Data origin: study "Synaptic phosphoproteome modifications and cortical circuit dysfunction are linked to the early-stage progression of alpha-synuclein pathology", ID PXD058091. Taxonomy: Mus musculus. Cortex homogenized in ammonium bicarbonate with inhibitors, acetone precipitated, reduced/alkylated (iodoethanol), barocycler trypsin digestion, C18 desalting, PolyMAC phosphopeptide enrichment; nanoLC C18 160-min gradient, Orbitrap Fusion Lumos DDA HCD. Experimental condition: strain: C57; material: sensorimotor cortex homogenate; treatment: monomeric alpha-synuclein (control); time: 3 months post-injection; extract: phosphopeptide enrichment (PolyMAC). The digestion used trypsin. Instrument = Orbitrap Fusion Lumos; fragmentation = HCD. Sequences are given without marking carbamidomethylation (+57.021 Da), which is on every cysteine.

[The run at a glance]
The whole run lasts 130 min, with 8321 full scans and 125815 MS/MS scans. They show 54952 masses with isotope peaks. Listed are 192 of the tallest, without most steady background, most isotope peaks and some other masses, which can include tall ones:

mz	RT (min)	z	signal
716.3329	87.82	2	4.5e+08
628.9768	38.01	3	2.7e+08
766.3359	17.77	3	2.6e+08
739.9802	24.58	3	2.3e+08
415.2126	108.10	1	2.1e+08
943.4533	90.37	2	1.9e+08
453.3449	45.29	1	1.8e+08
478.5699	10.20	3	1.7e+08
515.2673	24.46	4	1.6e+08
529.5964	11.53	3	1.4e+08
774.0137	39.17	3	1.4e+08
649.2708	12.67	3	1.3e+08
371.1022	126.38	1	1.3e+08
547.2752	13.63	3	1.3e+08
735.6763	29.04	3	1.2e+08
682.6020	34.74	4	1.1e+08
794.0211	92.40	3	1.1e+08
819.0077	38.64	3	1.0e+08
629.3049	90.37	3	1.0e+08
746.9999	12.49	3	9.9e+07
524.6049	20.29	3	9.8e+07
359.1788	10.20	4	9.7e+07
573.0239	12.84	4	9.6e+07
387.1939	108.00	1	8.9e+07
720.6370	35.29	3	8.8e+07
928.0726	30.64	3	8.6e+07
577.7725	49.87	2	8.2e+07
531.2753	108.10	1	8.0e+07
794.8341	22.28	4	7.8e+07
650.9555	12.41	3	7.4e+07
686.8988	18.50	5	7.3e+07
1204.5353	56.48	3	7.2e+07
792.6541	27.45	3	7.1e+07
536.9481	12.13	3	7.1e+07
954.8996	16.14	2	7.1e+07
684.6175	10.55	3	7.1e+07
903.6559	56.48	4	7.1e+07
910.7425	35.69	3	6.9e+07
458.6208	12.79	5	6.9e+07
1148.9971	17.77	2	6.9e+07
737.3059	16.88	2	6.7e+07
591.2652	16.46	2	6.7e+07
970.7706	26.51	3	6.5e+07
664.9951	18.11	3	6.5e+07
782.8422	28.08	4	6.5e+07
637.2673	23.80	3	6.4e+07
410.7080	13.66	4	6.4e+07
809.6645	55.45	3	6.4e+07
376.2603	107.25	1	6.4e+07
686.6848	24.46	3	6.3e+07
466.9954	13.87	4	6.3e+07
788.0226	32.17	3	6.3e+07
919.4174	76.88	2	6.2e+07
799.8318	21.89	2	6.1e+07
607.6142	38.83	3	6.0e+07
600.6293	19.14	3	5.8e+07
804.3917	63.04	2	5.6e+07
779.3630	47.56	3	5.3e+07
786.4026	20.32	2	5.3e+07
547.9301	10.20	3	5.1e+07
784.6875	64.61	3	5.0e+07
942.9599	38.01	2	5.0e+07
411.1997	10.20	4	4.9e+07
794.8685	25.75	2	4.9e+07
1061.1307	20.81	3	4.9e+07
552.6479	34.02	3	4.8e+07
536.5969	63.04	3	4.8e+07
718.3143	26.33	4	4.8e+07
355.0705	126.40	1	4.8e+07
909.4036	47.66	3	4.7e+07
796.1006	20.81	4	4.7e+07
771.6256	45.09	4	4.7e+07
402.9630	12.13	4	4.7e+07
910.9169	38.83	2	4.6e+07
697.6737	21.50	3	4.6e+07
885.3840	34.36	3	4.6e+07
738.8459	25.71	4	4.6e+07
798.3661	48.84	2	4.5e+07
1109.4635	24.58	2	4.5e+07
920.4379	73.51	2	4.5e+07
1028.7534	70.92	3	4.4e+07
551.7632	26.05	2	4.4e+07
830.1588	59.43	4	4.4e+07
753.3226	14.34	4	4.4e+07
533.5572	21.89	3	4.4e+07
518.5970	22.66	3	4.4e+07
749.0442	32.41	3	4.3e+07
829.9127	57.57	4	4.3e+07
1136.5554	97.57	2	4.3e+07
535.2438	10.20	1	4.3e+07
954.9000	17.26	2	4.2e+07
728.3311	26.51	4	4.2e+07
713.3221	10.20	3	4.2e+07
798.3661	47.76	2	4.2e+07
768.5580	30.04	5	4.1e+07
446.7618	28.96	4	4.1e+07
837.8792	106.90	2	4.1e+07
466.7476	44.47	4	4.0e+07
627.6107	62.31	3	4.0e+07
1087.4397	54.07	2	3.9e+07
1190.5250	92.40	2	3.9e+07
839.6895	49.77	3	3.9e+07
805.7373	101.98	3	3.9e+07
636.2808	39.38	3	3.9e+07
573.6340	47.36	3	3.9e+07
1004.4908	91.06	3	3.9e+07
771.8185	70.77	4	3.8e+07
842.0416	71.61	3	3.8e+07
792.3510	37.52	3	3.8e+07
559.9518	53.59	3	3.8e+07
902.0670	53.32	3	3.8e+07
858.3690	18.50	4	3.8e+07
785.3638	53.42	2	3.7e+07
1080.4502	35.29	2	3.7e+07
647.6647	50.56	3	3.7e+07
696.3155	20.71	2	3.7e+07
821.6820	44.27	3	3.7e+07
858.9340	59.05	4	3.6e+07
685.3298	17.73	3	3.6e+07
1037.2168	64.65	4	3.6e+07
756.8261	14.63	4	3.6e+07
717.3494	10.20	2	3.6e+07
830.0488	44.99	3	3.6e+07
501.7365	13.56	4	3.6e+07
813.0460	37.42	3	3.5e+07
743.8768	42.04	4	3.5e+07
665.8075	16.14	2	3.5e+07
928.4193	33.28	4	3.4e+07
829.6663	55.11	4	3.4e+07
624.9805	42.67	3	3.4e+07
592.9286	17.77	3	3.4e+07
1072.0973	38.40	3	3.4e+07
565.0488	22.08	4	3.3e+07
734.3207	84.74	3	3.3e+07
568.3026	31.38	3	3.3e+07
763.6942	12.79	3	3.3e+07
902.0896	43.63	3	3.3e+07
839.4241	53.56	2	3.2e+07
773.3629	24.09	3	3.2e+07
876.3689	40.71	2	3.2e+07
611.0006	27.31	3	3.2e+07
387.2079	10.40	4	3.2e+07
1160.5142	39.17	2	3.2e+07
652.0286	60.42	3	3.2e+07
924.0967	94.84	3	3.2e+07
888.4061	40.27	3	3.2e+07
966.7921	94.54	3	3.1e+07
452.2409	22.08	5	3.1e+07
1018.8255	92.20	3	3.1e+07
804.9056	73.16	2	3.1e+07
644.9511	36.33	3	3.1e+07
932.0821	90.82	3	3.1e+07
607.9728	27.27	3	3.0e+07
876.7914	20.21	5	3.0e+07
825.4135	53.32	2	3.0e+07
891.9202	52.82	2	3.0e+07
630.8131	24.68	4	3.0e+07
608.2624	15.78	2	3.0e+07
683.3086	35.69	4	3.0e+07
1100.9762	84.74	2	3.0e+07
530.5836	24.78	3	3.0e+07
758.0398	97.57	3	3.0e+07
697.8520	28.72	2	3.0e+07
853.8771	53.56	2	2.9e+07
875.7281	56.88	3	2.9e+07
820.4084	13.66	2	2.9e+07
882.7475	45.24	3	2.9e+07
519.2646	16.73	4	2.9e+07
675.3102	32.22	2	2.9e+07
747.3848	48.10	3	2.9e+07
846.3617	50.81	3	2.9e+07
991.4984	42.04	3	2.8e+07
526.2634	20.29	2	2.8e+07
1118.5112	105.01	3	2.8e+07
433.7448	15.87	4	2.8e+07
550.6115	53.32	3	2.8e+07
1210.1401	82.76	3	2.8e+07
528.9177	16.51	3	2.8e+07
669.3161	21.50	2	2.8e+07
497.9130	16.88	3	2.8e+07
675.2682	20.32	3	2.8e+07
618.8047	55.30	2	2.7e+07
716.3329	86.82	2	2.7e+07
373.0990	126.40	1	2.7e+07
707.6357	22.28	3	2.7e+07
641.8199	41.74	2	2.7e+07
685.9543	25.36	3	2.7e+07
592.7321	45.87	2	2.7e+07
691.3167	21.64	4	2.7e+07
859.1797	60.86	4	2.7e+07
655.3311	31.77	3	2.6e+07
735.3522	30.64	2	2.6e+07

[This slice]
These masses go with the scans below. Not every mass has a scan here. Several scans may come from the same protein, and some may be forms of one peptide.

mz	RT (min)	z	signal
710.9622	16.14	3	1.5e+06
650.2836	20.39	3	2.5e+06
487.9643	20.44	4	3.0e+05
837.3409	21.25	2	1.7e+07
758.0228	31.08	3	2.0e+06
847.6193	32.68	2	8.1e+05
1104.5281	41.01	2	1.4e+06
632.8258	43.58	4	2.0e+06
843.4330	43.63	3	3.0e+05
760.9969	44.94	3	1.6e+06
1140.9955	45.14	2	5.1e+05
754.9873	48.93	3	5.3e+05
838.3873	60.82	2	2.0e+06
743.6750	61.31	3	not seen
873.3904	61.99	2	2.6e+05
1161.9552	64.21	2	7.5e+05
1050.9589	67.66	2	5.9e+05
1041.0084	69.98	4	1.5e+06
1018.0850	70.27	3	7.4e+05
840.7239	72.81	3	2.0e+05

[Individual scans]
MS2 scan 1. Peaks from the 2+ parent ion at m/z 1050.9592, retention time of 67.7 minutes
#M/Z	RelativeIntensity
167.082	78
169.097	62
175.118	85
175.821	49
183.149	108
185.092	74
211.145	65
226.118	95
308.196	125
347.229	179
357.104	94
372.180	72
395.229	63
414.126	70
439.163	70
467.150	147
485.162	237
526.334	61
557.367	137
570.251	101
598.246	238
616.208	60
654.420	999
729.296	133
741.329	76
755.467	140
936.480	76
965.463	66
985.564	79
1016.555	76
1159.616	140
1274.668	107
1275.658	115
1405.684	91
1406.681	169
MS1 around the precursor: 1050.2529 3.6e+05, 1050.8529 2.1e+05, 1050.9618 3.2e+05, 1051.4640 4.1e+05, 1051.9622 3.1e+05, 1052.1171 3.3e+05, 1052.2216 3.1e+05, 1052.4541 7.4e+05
Peaks accounted for: 347.229 y(3), 557.367 y(5), 654.420 y(6), 755.467 y(7), 985.564 y(9), 1159.616 y(11), 1274.668 y(12), 1405.684 y(13), 485.162 b(6)-H3PO4, 598.246 b(7)-H3PO4, 729.296 b(8)-H3PO4, 183.149 PI-CO internal, 211.145 PI internal, 308.196 PPI internal, 395.229 PPIS internal
Call: AGS(+79.97)DGDIMDSSTETPPISIK (confidence 0.90)
Protein: Capping protein, Arp2/3 and myosin-I linker protein 2 (Carmil2, Q3V3V9)

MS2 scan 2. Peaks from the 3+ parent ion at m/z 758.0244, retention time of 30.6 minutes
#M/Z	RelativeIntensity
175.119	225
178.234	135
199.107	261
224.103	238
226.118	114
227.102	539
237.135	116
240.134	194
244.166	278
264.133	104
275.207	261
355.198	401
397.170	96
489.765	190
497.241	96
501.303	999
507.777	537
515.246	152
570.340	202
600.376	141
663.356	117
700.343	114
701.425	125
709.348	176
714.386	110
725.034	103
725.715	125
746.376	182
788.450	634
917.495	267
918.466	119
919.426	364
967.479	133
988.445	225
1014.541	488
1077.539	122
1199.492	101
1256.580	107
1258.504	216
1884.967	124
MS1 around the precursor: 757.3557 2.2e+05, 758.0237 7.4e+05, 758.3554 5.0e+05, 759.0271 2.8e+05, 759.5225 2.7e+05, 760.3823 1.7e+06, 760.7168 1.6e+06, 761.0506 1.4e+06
Peaks accounted for: 275.207 y(2), 501.303 y(4), 600.376 y(5), 701.425 y(6), 788.450 y(7), 917.495 y(8), 1014.541 y(9), 507.777 y(9)++, 918.466 y(17)++, 1258.504 b(12), 199.107 PE-CO internal, 227.102 PE internal, 355.198 PEK internal
Call: ATS(+79.97)PPHLDGTSNPESTVPEKK (confidence 0.60); alternatively AT(+79.97)SPPHLDGTSNPESTVPEKK (confidence 0.25)
The fragments leave the site open.
Protein: Protein PML (Pml, Q60953)

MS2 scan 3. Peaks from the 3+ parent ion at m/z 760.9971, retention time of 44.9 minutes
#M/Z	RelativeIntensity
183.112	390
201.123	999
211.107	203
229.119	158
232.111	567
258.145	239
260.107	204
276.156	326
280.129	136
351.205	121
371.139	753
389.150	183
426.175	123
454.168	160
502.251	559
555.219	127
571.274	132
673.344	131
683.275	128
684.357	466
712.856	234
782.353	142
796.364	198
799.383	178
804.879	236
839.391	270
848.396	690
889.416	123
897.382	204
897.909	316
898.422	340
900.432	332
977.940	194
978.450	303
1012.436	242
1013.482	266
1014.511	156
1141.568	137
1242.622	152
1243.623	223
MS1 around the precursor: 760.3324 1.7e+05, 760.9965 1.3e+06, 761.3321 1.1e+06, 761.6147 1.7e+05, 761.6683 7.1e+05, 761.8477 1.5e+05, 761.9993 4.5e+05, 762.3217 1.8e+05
Peaks accounted for: 276.156 y(2), 502.251 y(4), 897.382 y(16)++, 229.119 b(2), 389.150 b(3), 258.145 y(2)-H2O, 571.274 y(5)-H3PO4, 684.357 y(6)-H3PO4, 799.383 y(7)-H3PO4, 900.432 y(8)-H3PO4, 1141.568 y(10)-H3PO4, 1242.622 y(11)-H3PO4, 804.879 y(15)-H3PO4++, 848.396 y(16)-H3PO4++, 977.940 y(18)-H3PO4++, 211.107 b(2)-H2O, 371.139 b(3)-H2O, 201.123 a(2), 232.111 VC-CO internal, 260.107 VC internal, 978.450 y(18)-H3PO4++ isotope, 1243.623 y(11)-H3PO4 isotope
Call: EVCVSGGDHTQLTDLS(+79.97)PEEK (confidence 0.99)
Protein: A-kinase anchor protein 12 (Akap12, Q9WTQ5)

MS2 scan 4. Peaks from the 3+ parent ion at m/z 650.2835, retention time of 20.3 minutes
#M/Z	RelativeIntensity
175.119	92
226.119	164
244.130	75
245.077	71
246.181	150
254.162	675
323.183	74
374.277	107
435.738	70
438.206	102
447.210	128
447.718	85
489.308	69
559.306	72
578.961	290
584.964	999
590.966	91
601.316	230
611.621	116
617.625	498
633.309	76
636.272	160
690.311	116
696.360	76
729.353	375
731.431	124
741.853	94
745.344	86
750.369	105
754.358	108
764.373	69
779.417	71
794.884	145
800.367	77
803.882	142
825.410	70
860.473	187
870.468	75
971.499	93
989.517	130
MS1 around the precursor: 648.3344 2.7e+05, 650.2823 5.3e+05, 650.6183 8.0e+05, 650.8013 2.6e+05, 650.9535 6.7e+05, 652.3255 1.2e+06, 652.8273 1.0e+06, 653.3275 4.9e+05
Peaks accounted for: 246.181 y(2), 374.277 y(3), 489.308 y(4), 731.431 y(6), 860.473 y(7), 989.517 y(8), 559.306 y(9)++, 254.162 b(2), 971.499 y(8)-H2O, 323.183 b(3)-H3PO4, 617.625 precursor-H3PO4+++
Call: RPS(+79.97)ES(+79.97)DKEEELDKVK (confidence 0.99)
Protein: A-kinase anchor protein 12 (Akap12, Q9WTQ5)

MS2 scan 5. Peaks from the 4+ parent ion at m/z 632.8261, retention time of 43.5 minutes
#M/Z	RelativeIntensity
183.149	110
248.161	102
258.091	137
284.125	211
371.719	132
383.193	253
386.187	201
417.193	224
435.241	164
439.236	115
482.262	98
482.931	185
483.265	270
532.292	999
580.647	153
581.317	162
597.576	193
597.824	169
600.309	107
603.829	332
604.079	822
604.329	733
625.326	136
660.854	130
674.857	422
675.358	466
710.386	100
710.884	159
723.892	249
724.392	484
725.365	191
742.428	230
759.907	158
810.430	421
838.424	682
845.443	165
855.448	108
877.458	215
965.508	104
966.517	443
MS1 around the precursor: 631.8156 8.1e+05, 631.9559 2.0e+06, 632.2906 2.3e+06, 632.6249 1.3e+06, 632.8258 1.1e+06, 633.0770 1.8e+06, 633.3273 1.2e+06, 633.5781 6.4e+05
Peaks accounted for: 435.241 y(3), 532.292 y(4), 742.428 y(6), 371.719 y(6)++, 417.193 b(3), 838.424 b(8), 966.517 b(9), 625.326 b(12)++, 674.857 b(13)++, 724.392 b(14)++, 483.265 b(14)+++, 759.907 b(15)++, 810.430 b(16)++, 258.091 PC internal, 284.125 PGE internal, 383.193 PGEV internal, 386.187 PCK internal, 482.262 PGEVV internal, 675.358 b(13)++ isotope
Call: MERPGPGIKPGEVVATS(+79.97)PLPCKK (confidence 0.95)
Protein: Inositol-3-phosphate synthase 1 (Isyna1, Q9JHU9)

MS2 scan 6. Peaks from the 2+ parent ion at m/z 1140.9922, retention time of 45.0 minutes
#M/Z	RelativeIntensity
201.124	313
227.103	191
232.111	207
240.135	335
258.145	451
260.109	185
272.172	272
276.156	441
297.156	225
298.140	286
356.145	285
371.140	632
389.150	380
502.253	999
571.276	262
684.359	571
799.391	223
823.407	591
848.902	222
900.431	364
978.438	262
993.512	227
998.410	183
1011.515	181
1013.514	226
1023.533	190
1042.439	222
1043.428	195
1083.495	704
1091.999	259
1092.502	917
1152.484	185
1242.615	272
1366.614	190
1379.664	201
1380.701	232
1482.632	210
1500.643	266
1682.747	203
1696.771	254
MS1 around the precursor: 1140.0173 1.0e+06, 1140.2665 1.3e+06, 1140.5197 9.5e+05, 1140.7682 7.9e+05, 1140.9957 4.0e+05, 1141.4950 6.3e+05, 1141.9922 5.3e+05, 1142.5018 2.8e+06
Same neutral mass as scan 3, in a different charge state and at about the same time. Shared peaks include scan 3's b(3), y(2) and y(4).
Peaks accounted for: 276.156 y(2), 502.253 y(4), 998.410 y(8), 389.150 b(3), 258.145 y(2)-H2O, 571.276 y(5)-H3PO4, 684.359 y(6)-H3PO4, 799.391 y(7)-H3PO4, 900.431 y(8)-H3PO4, 1013.514 y(9)-H3PO4, 1242.615 y(11)-H3PO4, 371.140 b(3)-H2O, 1152.484 b(11)-H2O, 1366.614 b(13)-H2O, 1482.632 b(14)-NH3, 201.124 a(2), 1091.999 precursor-H3PO4++, 227.103 PE internal, 232.111 VC-CO internal, 260.109 VC internal, 356.145 PEE internal
Call: EVCVSGGDHTQLTDLS(+79.97)PEEK (confidence 0.99)
Protein: A-kinase anchor protein 12 (Akap12, Q9WTQ5)

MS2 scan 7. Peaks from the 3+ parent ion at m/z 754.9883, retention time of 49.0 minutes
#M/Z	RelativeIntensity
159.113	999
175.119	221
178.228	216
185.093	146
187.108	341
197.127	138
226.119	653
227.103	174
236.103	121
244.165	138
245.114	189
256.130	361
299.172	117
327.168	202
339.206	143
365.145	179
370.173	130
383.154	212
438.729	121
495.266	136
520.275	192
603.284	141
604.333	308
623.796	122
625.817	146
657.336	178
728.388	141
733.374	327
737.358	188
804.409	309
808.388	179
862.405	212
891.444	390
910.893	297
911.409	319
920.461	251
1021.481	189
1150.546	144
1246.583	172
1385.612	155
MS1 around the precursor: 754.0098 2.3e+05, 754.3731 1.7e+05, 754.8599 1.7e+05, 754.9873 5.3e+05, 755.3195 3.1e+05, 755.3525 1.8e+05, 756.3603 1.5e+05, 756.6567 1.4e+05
Peaks accounted for: 604.333 y(6), 733.374 y(7), 804.409 y(8), 891.444 y(9), 1246.583 y(12), 623.796 y(12)++, 187.108 b(2), 256.130 b(3)-H3PO4, 327.168 b(4)-H3PO4, 159.113 a(2), 226.119 PQ internal, 227.103 PE internal, 339.206 PQI internal
Call: SVS(+79.97)APQISS(+79.97)PEESAEGADTIK (confidence 0.40); alternatively SVSAPQIS(+79.97)S(+79.97)PEESAEGADTIK (confidence 0.30); alternatively SVS(+79.97)APQIS(+79.97)SPEESAEGADTIK (confidence 0.10)
The fragments leave the site open.
Protein: Protein FAM135B (Fam135b, Q9DAI6)

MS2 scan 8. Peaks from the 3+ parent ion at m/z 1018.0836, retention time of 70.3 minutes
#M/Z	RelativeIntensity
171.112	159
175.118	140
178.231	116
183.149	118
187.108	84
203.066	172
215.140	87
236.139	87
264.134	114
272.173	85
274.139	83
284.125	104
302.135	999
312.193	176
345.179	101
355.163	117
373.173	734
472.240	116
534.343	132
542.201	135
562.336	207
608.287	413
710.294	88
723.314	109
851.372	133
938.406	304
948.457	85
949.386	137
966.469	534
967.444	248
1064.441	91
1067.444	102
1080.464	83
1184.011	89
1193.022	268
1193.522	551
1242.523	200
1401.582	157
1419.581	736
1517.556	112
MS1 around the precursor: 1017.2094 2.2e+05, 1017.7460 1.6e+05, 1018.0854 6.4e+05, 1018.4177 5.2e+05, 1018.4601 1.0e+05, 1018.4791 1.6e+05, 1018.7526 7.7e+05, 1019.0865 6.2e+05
Peaks accounted for: 175.118 y(1), 608.287 y(5), 723.314 y(6), 851.372 y(8), 938.406 y(9), 1067.444 y(10), 1517.556 y(14), 203.066 b(2), 302.135 b(3), 373.173 b(4), 472.240 b(5), 1419.581 y(14)-H3PO4, 710.294 y(14)-H3PO4++, 284.125 b(3)-H2O, 355.163 b(4)-H2O, 274.139 a(3), 345.179 a(4), 171.112 VA internal, 187.108 SV internal
Call: SDVAVPLT(+79.97)LHGYSDPGS(+79.97)EESGADCSVSR (confidence 0.45); alternatively SDVAVPLTLHGYS(+79.97)DPGS(+79.97)EESGADCSVSR (confidence 0.30); alternatively SDVAVPLTLHGY(+79.97)SDPGS(+79.97)EESGADCSVSR (confidence 0.10)
The fragments leave the site open.
Protein: MAP6 domain-containing protein 1 (Map6d1, Q14BB9)

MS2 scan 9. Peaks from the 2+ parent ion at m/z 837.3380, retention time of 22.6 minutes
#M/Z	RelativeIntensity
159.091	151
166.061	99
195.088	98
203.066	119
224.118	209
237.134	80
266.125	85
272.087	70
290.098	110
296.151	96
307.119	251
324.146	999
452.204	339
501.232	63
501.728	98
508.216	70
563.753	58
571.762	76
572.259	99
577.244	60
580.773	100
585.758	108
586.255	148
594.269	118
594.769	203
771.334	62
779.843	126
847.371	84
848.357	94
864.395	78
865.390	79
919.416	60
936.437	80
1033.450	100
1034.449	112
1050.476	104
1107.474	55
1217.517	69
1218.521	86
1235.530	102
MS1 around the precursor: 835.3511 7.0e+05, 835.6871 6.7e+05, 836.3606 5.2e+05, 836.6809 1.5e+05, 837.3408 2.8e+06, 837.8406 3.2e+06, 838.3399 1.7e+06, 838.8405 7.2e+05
Peaks accounted for: 324.146 b(2), 452.204 b(3), 936.437 b(7), 1050.476 b(8), 594.269 b(9)++, 203.066 y(2)-H3PO4, 290.098 y(3)-H3PO4, 1033.450 b(8)-NH3, 585.758 b(9)-NH3++, 296.151 a(2), 237.134 HV internal, 266.125 HQ internal, 159.091 imm(W), 586.255 b(9)-NH3++ isotope, 1034.449 b(8)-NH3 isotope
Call: WHQLQNENHVSS(+79.97)D (confidence 0.55); alternatively WHQLQNENHVS(+79.97)SD (confidence 0.45)
The fragments leave the site open.
Protein: Rabphilin-3A (Rph3a, P47708)

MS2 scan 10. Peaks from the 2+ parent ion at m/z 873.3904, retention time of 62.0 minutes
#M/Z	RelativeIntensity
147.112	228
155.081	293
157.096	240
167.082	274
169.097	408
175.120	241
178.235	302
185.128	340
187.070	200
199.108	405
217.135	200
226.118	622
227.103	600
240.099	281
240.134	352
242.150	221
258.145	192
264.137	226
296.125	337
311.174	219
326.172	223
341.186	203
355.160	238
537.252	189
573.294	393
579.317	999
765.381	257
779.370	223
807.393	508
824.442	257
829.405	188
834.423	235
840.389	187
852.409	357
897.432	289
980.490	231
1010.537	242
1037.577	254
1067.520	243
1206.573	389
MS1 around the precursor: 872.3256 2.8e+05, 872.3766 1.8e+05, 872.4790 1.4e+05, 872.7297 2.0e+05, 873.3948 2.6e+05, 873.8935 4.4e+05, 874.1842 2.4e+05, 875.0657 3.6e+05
Peaks accounted for: 147.112 y(1), 579.317 y(5), 765.381 y(6), 852.409 y(7), 980.490 y(8), 1206.573 y(10), 185.128 b(2), 834.423 y(7)-H2O, 355.160 PEQ internal
Call: LATSS(+79.97)PEQSWPSTFK (confidence 0.55); alternatively LATS(+79.97)SPEQSWPSTFK (confidence 0.20); alternatively LAT(+79.97)SSPEQSWPSTFK (confidence 0.15)
The fragments leave the site open.
Protein: Protein PML (Pml, Q60953)

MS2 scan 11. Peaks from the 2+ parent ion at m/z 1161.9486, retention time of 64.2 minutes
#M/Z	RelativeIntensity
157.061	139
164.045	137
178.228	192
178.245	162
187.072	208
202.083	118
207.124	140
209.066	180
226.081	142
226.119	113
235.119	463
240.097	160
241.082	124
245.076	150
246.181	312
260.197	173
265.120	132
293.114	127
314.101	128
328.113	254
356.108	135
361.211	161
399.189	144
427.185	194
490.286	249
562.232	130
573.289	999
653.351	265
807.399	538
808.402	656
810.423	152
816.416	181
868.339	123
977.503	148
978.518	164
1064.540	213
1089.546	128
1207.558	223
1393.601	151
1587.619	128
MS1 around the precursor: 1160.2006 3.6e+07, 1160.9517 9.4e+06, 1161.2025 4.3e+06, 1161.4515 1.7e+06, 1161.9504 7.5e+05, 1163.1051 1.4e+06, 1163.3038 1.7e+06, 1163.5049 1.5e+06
Peaks accounted for: 260.197 y(2), 490.286 y(4), 653.351 y(5), 816.416 y(6), 1207.558 y(9), 1393.601 y(11)
Call: VGESDCS(+79.97)DGEEDFYYTEIK (confidence 0.45); alternatively VGES(+79.97)DCSDGEEDFYYTEIK (confidence 0.45)
The fragments leave the site open.
Protein: Zinc finger protein 704 (Znf704, Q9ERQ3)

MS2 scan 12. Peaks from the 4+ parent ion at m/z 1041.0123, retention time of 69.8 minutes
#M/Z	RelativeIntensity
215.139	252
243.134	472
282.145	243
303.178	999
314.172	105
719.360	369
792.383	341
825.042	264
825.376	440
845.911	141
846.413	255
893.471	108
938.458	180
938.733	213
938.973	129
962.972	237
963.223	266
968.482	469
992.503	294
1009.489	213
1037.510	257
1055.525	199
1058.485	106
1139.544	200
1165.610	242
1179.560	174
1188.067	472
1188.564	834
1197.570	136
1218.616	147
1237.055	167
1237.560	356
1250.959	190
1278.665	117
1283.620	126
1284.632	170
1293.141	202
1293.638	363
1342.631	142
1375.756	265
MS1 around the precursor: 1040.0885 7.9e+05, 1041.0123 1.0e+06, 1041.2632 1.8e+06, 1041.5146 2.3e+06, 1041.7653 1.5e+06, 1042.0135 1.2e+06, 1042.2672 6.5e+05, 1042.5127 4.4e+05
Peaks accounted for: 303.178 y(2), 968.482 y(9), 1055.525 y(10), 719.360 y(13)++, 1058.485 y(19)++, 1237.055 y(22)++, 825.042 y(22)+++, 1250.959 y(36)+++, 243.134 b(2), 314.172 b(3), 1037.510 y(10)-H2O, 845.911 y(16)-H3PO4++, 1009.489 y(19)-H3PO4++, 1139.544 y(21)-H3PO4++, 1188.067 y(22)-H3PO4++, 1293.141 y(24)-H3PO4++, 215.139 a(2), 282.145 PPS internal, 825.376 y(22)+++ isotope, 846.413 y(16)-H3PO4++ isotope, 1188.564 y(22)-H3PO4++ isotope, 1237.560 y(22)++ isotope, 1293.638 y(24)-H3PO4++ isotope
Call: LEAPPSPSLGSGLGSKPLPPYPTEPSS(+79.97)PERSPPSPATDQR (confidence 0.60); alternatively LEAPPSPSLGSGLGSKPLPPYPTEPS(+79.97)SPERSPPSPATDQR (confidence 0.25)
The fragments leave the site open.
Protein: Capping protein, Arp2/3 and myosin-I linker protein 2 (Carmil2, Q3V3V9)

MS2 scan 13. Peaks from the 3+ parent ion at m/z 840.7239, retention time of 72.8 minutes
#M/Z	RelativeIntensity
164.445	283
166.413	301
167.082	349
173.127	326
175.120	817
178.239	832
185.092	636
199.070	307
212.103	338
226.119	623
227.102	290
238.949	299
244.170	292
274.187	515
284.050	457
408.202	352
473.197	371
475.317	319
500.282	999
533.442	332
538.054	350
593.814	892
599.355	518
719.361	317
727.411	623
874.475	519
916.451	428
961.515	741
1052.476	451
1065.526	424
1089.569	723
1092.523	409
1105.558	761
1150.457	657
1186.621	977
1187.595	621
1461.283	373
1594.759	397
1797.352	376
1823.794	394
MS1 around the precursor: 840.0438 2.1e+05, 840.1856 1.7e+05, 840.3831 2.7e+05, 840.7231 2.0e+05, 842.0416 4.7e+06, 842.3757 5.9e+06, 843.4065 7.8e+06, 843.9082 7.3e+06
Peaks accounted for: 175.120 y(1), 274.187 y(2), 500.282 y(4), 599.355 y(5), 727.411 y(6), 874.475 y(7), 961.515 y(8), 1089.569 y(10), 1186.621 y(11), 593.814 y(11)++, 1150.457 b(10), 1052.476 b(10)-H3PO4, 167.082 PS-H2O internal, 185.092 PS internal, 226.119 PGA internal, 227.102 PE internal
Call: VVTTHS(+79.97)SGWDPSPGASFQVPEVR (confidence 0.25); alternatively VVTTHSS(+79.97)GWDPSPGASFQVPEVR (confidence 0.25); alternatively VVT(+79.97)THSSGWDPSPGASFQVPEVR (confidence 0.20); alternatively VVTT(+79.97)HSSGWDPSPGASFQVPEVR (confidence 0.15)
The fragments leave the site open.
Protein: MAP6 domain-containing protein 1 (Map6d1, Q14BB9)

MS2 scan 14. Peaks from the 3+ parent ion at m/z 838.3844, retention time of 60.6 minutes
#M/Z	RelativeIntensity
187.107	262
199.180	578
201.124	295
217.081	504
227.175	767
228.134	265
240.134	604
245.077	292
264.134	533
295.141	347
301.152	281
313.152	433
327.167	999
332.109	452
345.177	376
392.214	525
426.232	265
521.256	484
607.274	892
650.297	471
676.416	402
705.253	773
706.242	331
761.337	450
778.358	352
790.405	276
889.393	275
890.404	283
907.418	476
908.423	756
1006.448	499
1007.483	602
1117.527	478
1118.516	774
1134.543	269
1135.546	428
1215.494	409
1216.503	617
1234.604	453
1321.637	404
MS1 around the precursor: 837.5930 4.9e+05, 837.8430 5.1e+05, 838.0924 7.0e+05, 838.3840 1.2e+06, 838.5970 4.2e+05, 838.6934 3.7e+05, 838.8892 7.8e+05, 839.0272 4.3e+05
Peaks accounted for: no assignments
Call: unidentified

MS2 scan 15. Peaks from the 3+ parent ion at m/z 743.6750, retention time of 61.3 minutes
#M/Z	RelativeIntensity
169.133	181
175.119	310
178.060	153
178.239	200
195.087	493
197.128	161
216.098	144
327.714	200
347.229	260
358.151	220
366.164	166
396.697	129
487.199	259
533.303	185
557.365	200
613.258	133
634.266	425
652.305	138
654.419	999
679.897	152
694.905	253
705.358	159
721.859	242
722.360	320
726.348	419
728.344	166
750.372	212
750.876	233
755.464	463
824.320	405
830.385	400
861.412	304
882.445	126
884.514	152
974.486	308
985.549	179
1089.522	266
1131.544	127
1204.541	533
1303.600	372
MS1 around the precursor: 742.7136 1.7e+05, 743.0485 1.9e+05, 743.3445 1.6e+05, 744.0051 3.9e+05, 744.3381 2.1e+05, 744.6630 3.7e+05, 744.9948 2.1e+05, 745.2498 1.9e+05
Compared with scan 1, the neutral mass is about 128.10 Da heavier. The peaks in common include that scan's y(3), y(5), y(6), y(7) and y(9).
Peaks accounted for: 347.229 y(3), 557.365 y(5), 654.419 y(6), 327.714 y(6)++, 755.464 y(7), 884.514 y(8), 985.549 y(9), 824.320 b(8), 750.876 y(14)-H2O++, 613.258 b(7)-H3PO4, 726.348 b(8)-H3PO4
Call: KAGS(+79.97)DGDIMDSSTETPPISIK (confidence 0.90)
Protein: Capping protein, Arp2/3 and myosin-I linker protein 2 (Carmil2, Q3V3V9)

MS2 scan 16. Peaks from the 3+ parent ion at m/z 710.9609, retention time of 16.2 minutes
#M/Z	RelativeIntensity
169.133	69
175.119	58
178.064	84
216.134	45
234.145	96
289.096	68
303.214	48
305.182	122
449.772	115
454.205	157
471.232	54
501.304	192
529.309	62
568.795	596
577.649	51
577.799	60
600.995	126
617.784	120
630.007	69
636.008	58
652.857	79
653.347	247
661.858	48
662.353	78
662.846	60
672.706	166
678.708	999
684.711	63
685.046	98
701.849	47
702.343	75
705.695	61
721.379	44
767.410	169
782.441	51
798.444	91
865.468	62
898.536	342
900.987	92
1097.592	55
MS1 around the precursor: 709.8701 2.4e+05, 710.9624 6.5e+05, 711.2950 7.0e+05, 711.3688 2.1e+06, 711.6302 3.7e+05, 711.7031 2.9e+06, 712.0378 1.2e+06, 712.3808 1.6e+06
Peaks accounted for: 175.119 y(1), 303.214 y(2), 529.309 y(4), 289.096 b(2), 798.444 y(7)-H3PO4
Call: CQETESNEEQSIS(+79.97)PEKR (confidence 0.70); alternatively CQETESNEEQS(+79.97)ISPEKR (confidence 0.10)
The fragments leave the site open.
Protein: A-kinase anchor protein 12 (Akap12, Q9WTQ5)

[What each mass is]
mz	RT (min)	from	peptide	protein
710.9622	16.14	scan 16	CQETESNEEQSIS(+79.97)PEKR (site uncertain)	Akap12
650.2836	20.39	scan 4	RPS(+79.97)ES(+79.97)DKEEELDKVK	Akap12
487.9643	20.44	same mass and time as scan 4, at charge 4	RPS(+79.97)ES(+79.97)DKEEELDKVK	Akap12
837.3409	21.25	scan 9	WHQLQNENHVSS(+79.97)D (site uncertain)	Rph3a
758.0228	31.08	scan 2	ATS(+79.97)PPHLDGTSNPESTVPEKK (site uncertain)	Pml
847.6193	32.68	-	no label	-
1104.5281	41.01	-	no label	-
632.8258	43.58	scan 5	MERPGPGIKPGEVVATS(+79.97)PLPCKK	Isyna1
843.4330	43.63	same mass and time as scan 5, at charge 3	MERPGPGIKPGEVVATS(+79.97)PLPCKK	Isyna1
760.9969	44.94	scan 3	EVCVSGGDHTQLTDLS(+79.97)PEEK	Akap12
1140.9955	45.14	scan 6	EVCVSGGDHTQLTDLS(+79.97)PEEK	Akap12
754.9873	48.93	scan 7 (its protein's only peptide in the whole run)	SVS(+79.97)APQISS(+79.97)PEESAEGADTIK (site uncertain)	Fam135b (rests on one peptide)
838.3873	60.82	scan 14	no label	-
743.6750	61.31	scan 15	KAGS(+79.97)DGDIMDSSTETPPISIK	Carmil2
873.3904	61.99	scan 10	LATSS(+79.97)PEQSWPSTFK (site uncertain)	Pml
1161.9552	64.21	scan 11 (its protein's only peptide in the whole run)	VGESDCS(+79.97)DGEEDFYYTEIK (site uncertain)	Znf704 (rests on one peptide)
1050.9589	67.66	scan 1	AGS(+79.97)DGDIMDSSTETPPISIK	Carmil2
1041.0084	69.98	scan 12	LEAPPSPSLGSGLGSKPLPPYPTEPSS(+79.97)PERSPPSPATDQR (site uncertain)	Carmil2
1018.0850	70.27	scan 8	SDVAVPLT(+79.97)LHGYSDPGS(+79.97)EESGADCSVSR (site uncertain)	Map6d1
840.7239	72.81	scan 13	VVTTHS(+79.97)SGWDPSPGASFQVPEVR (site uncertain)	Map6d1

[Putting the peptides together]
- Scans 1, 12 and 15: 3 peptides of Capping protein, Arp2/3 and myosin-I linker protein 2 (Carmil2, Q3V3V9). These scans cover residues 1131-1151 and 1251-1290 of its 1296 residues.
- Scans 2 and 10: 2 peptides of Protein PML (Pml, Q60953). These scans cover residues 511-546 of its 885 residues.
- Scans 3, 4, 6 and 16: 3 peptides of A-kinase anchor protein 12 (Akap12, Q9WTQ5). These scans cover residues 452-471, 611-625 and 1280-1296 of its 1684 residues.
- Scans 8 and 13: 2 peptides of MAP6 domain-containing protein 1 (Map6d1, Q14BB9). These scans cover residues 22-49 and 149-171 of its 191 residues.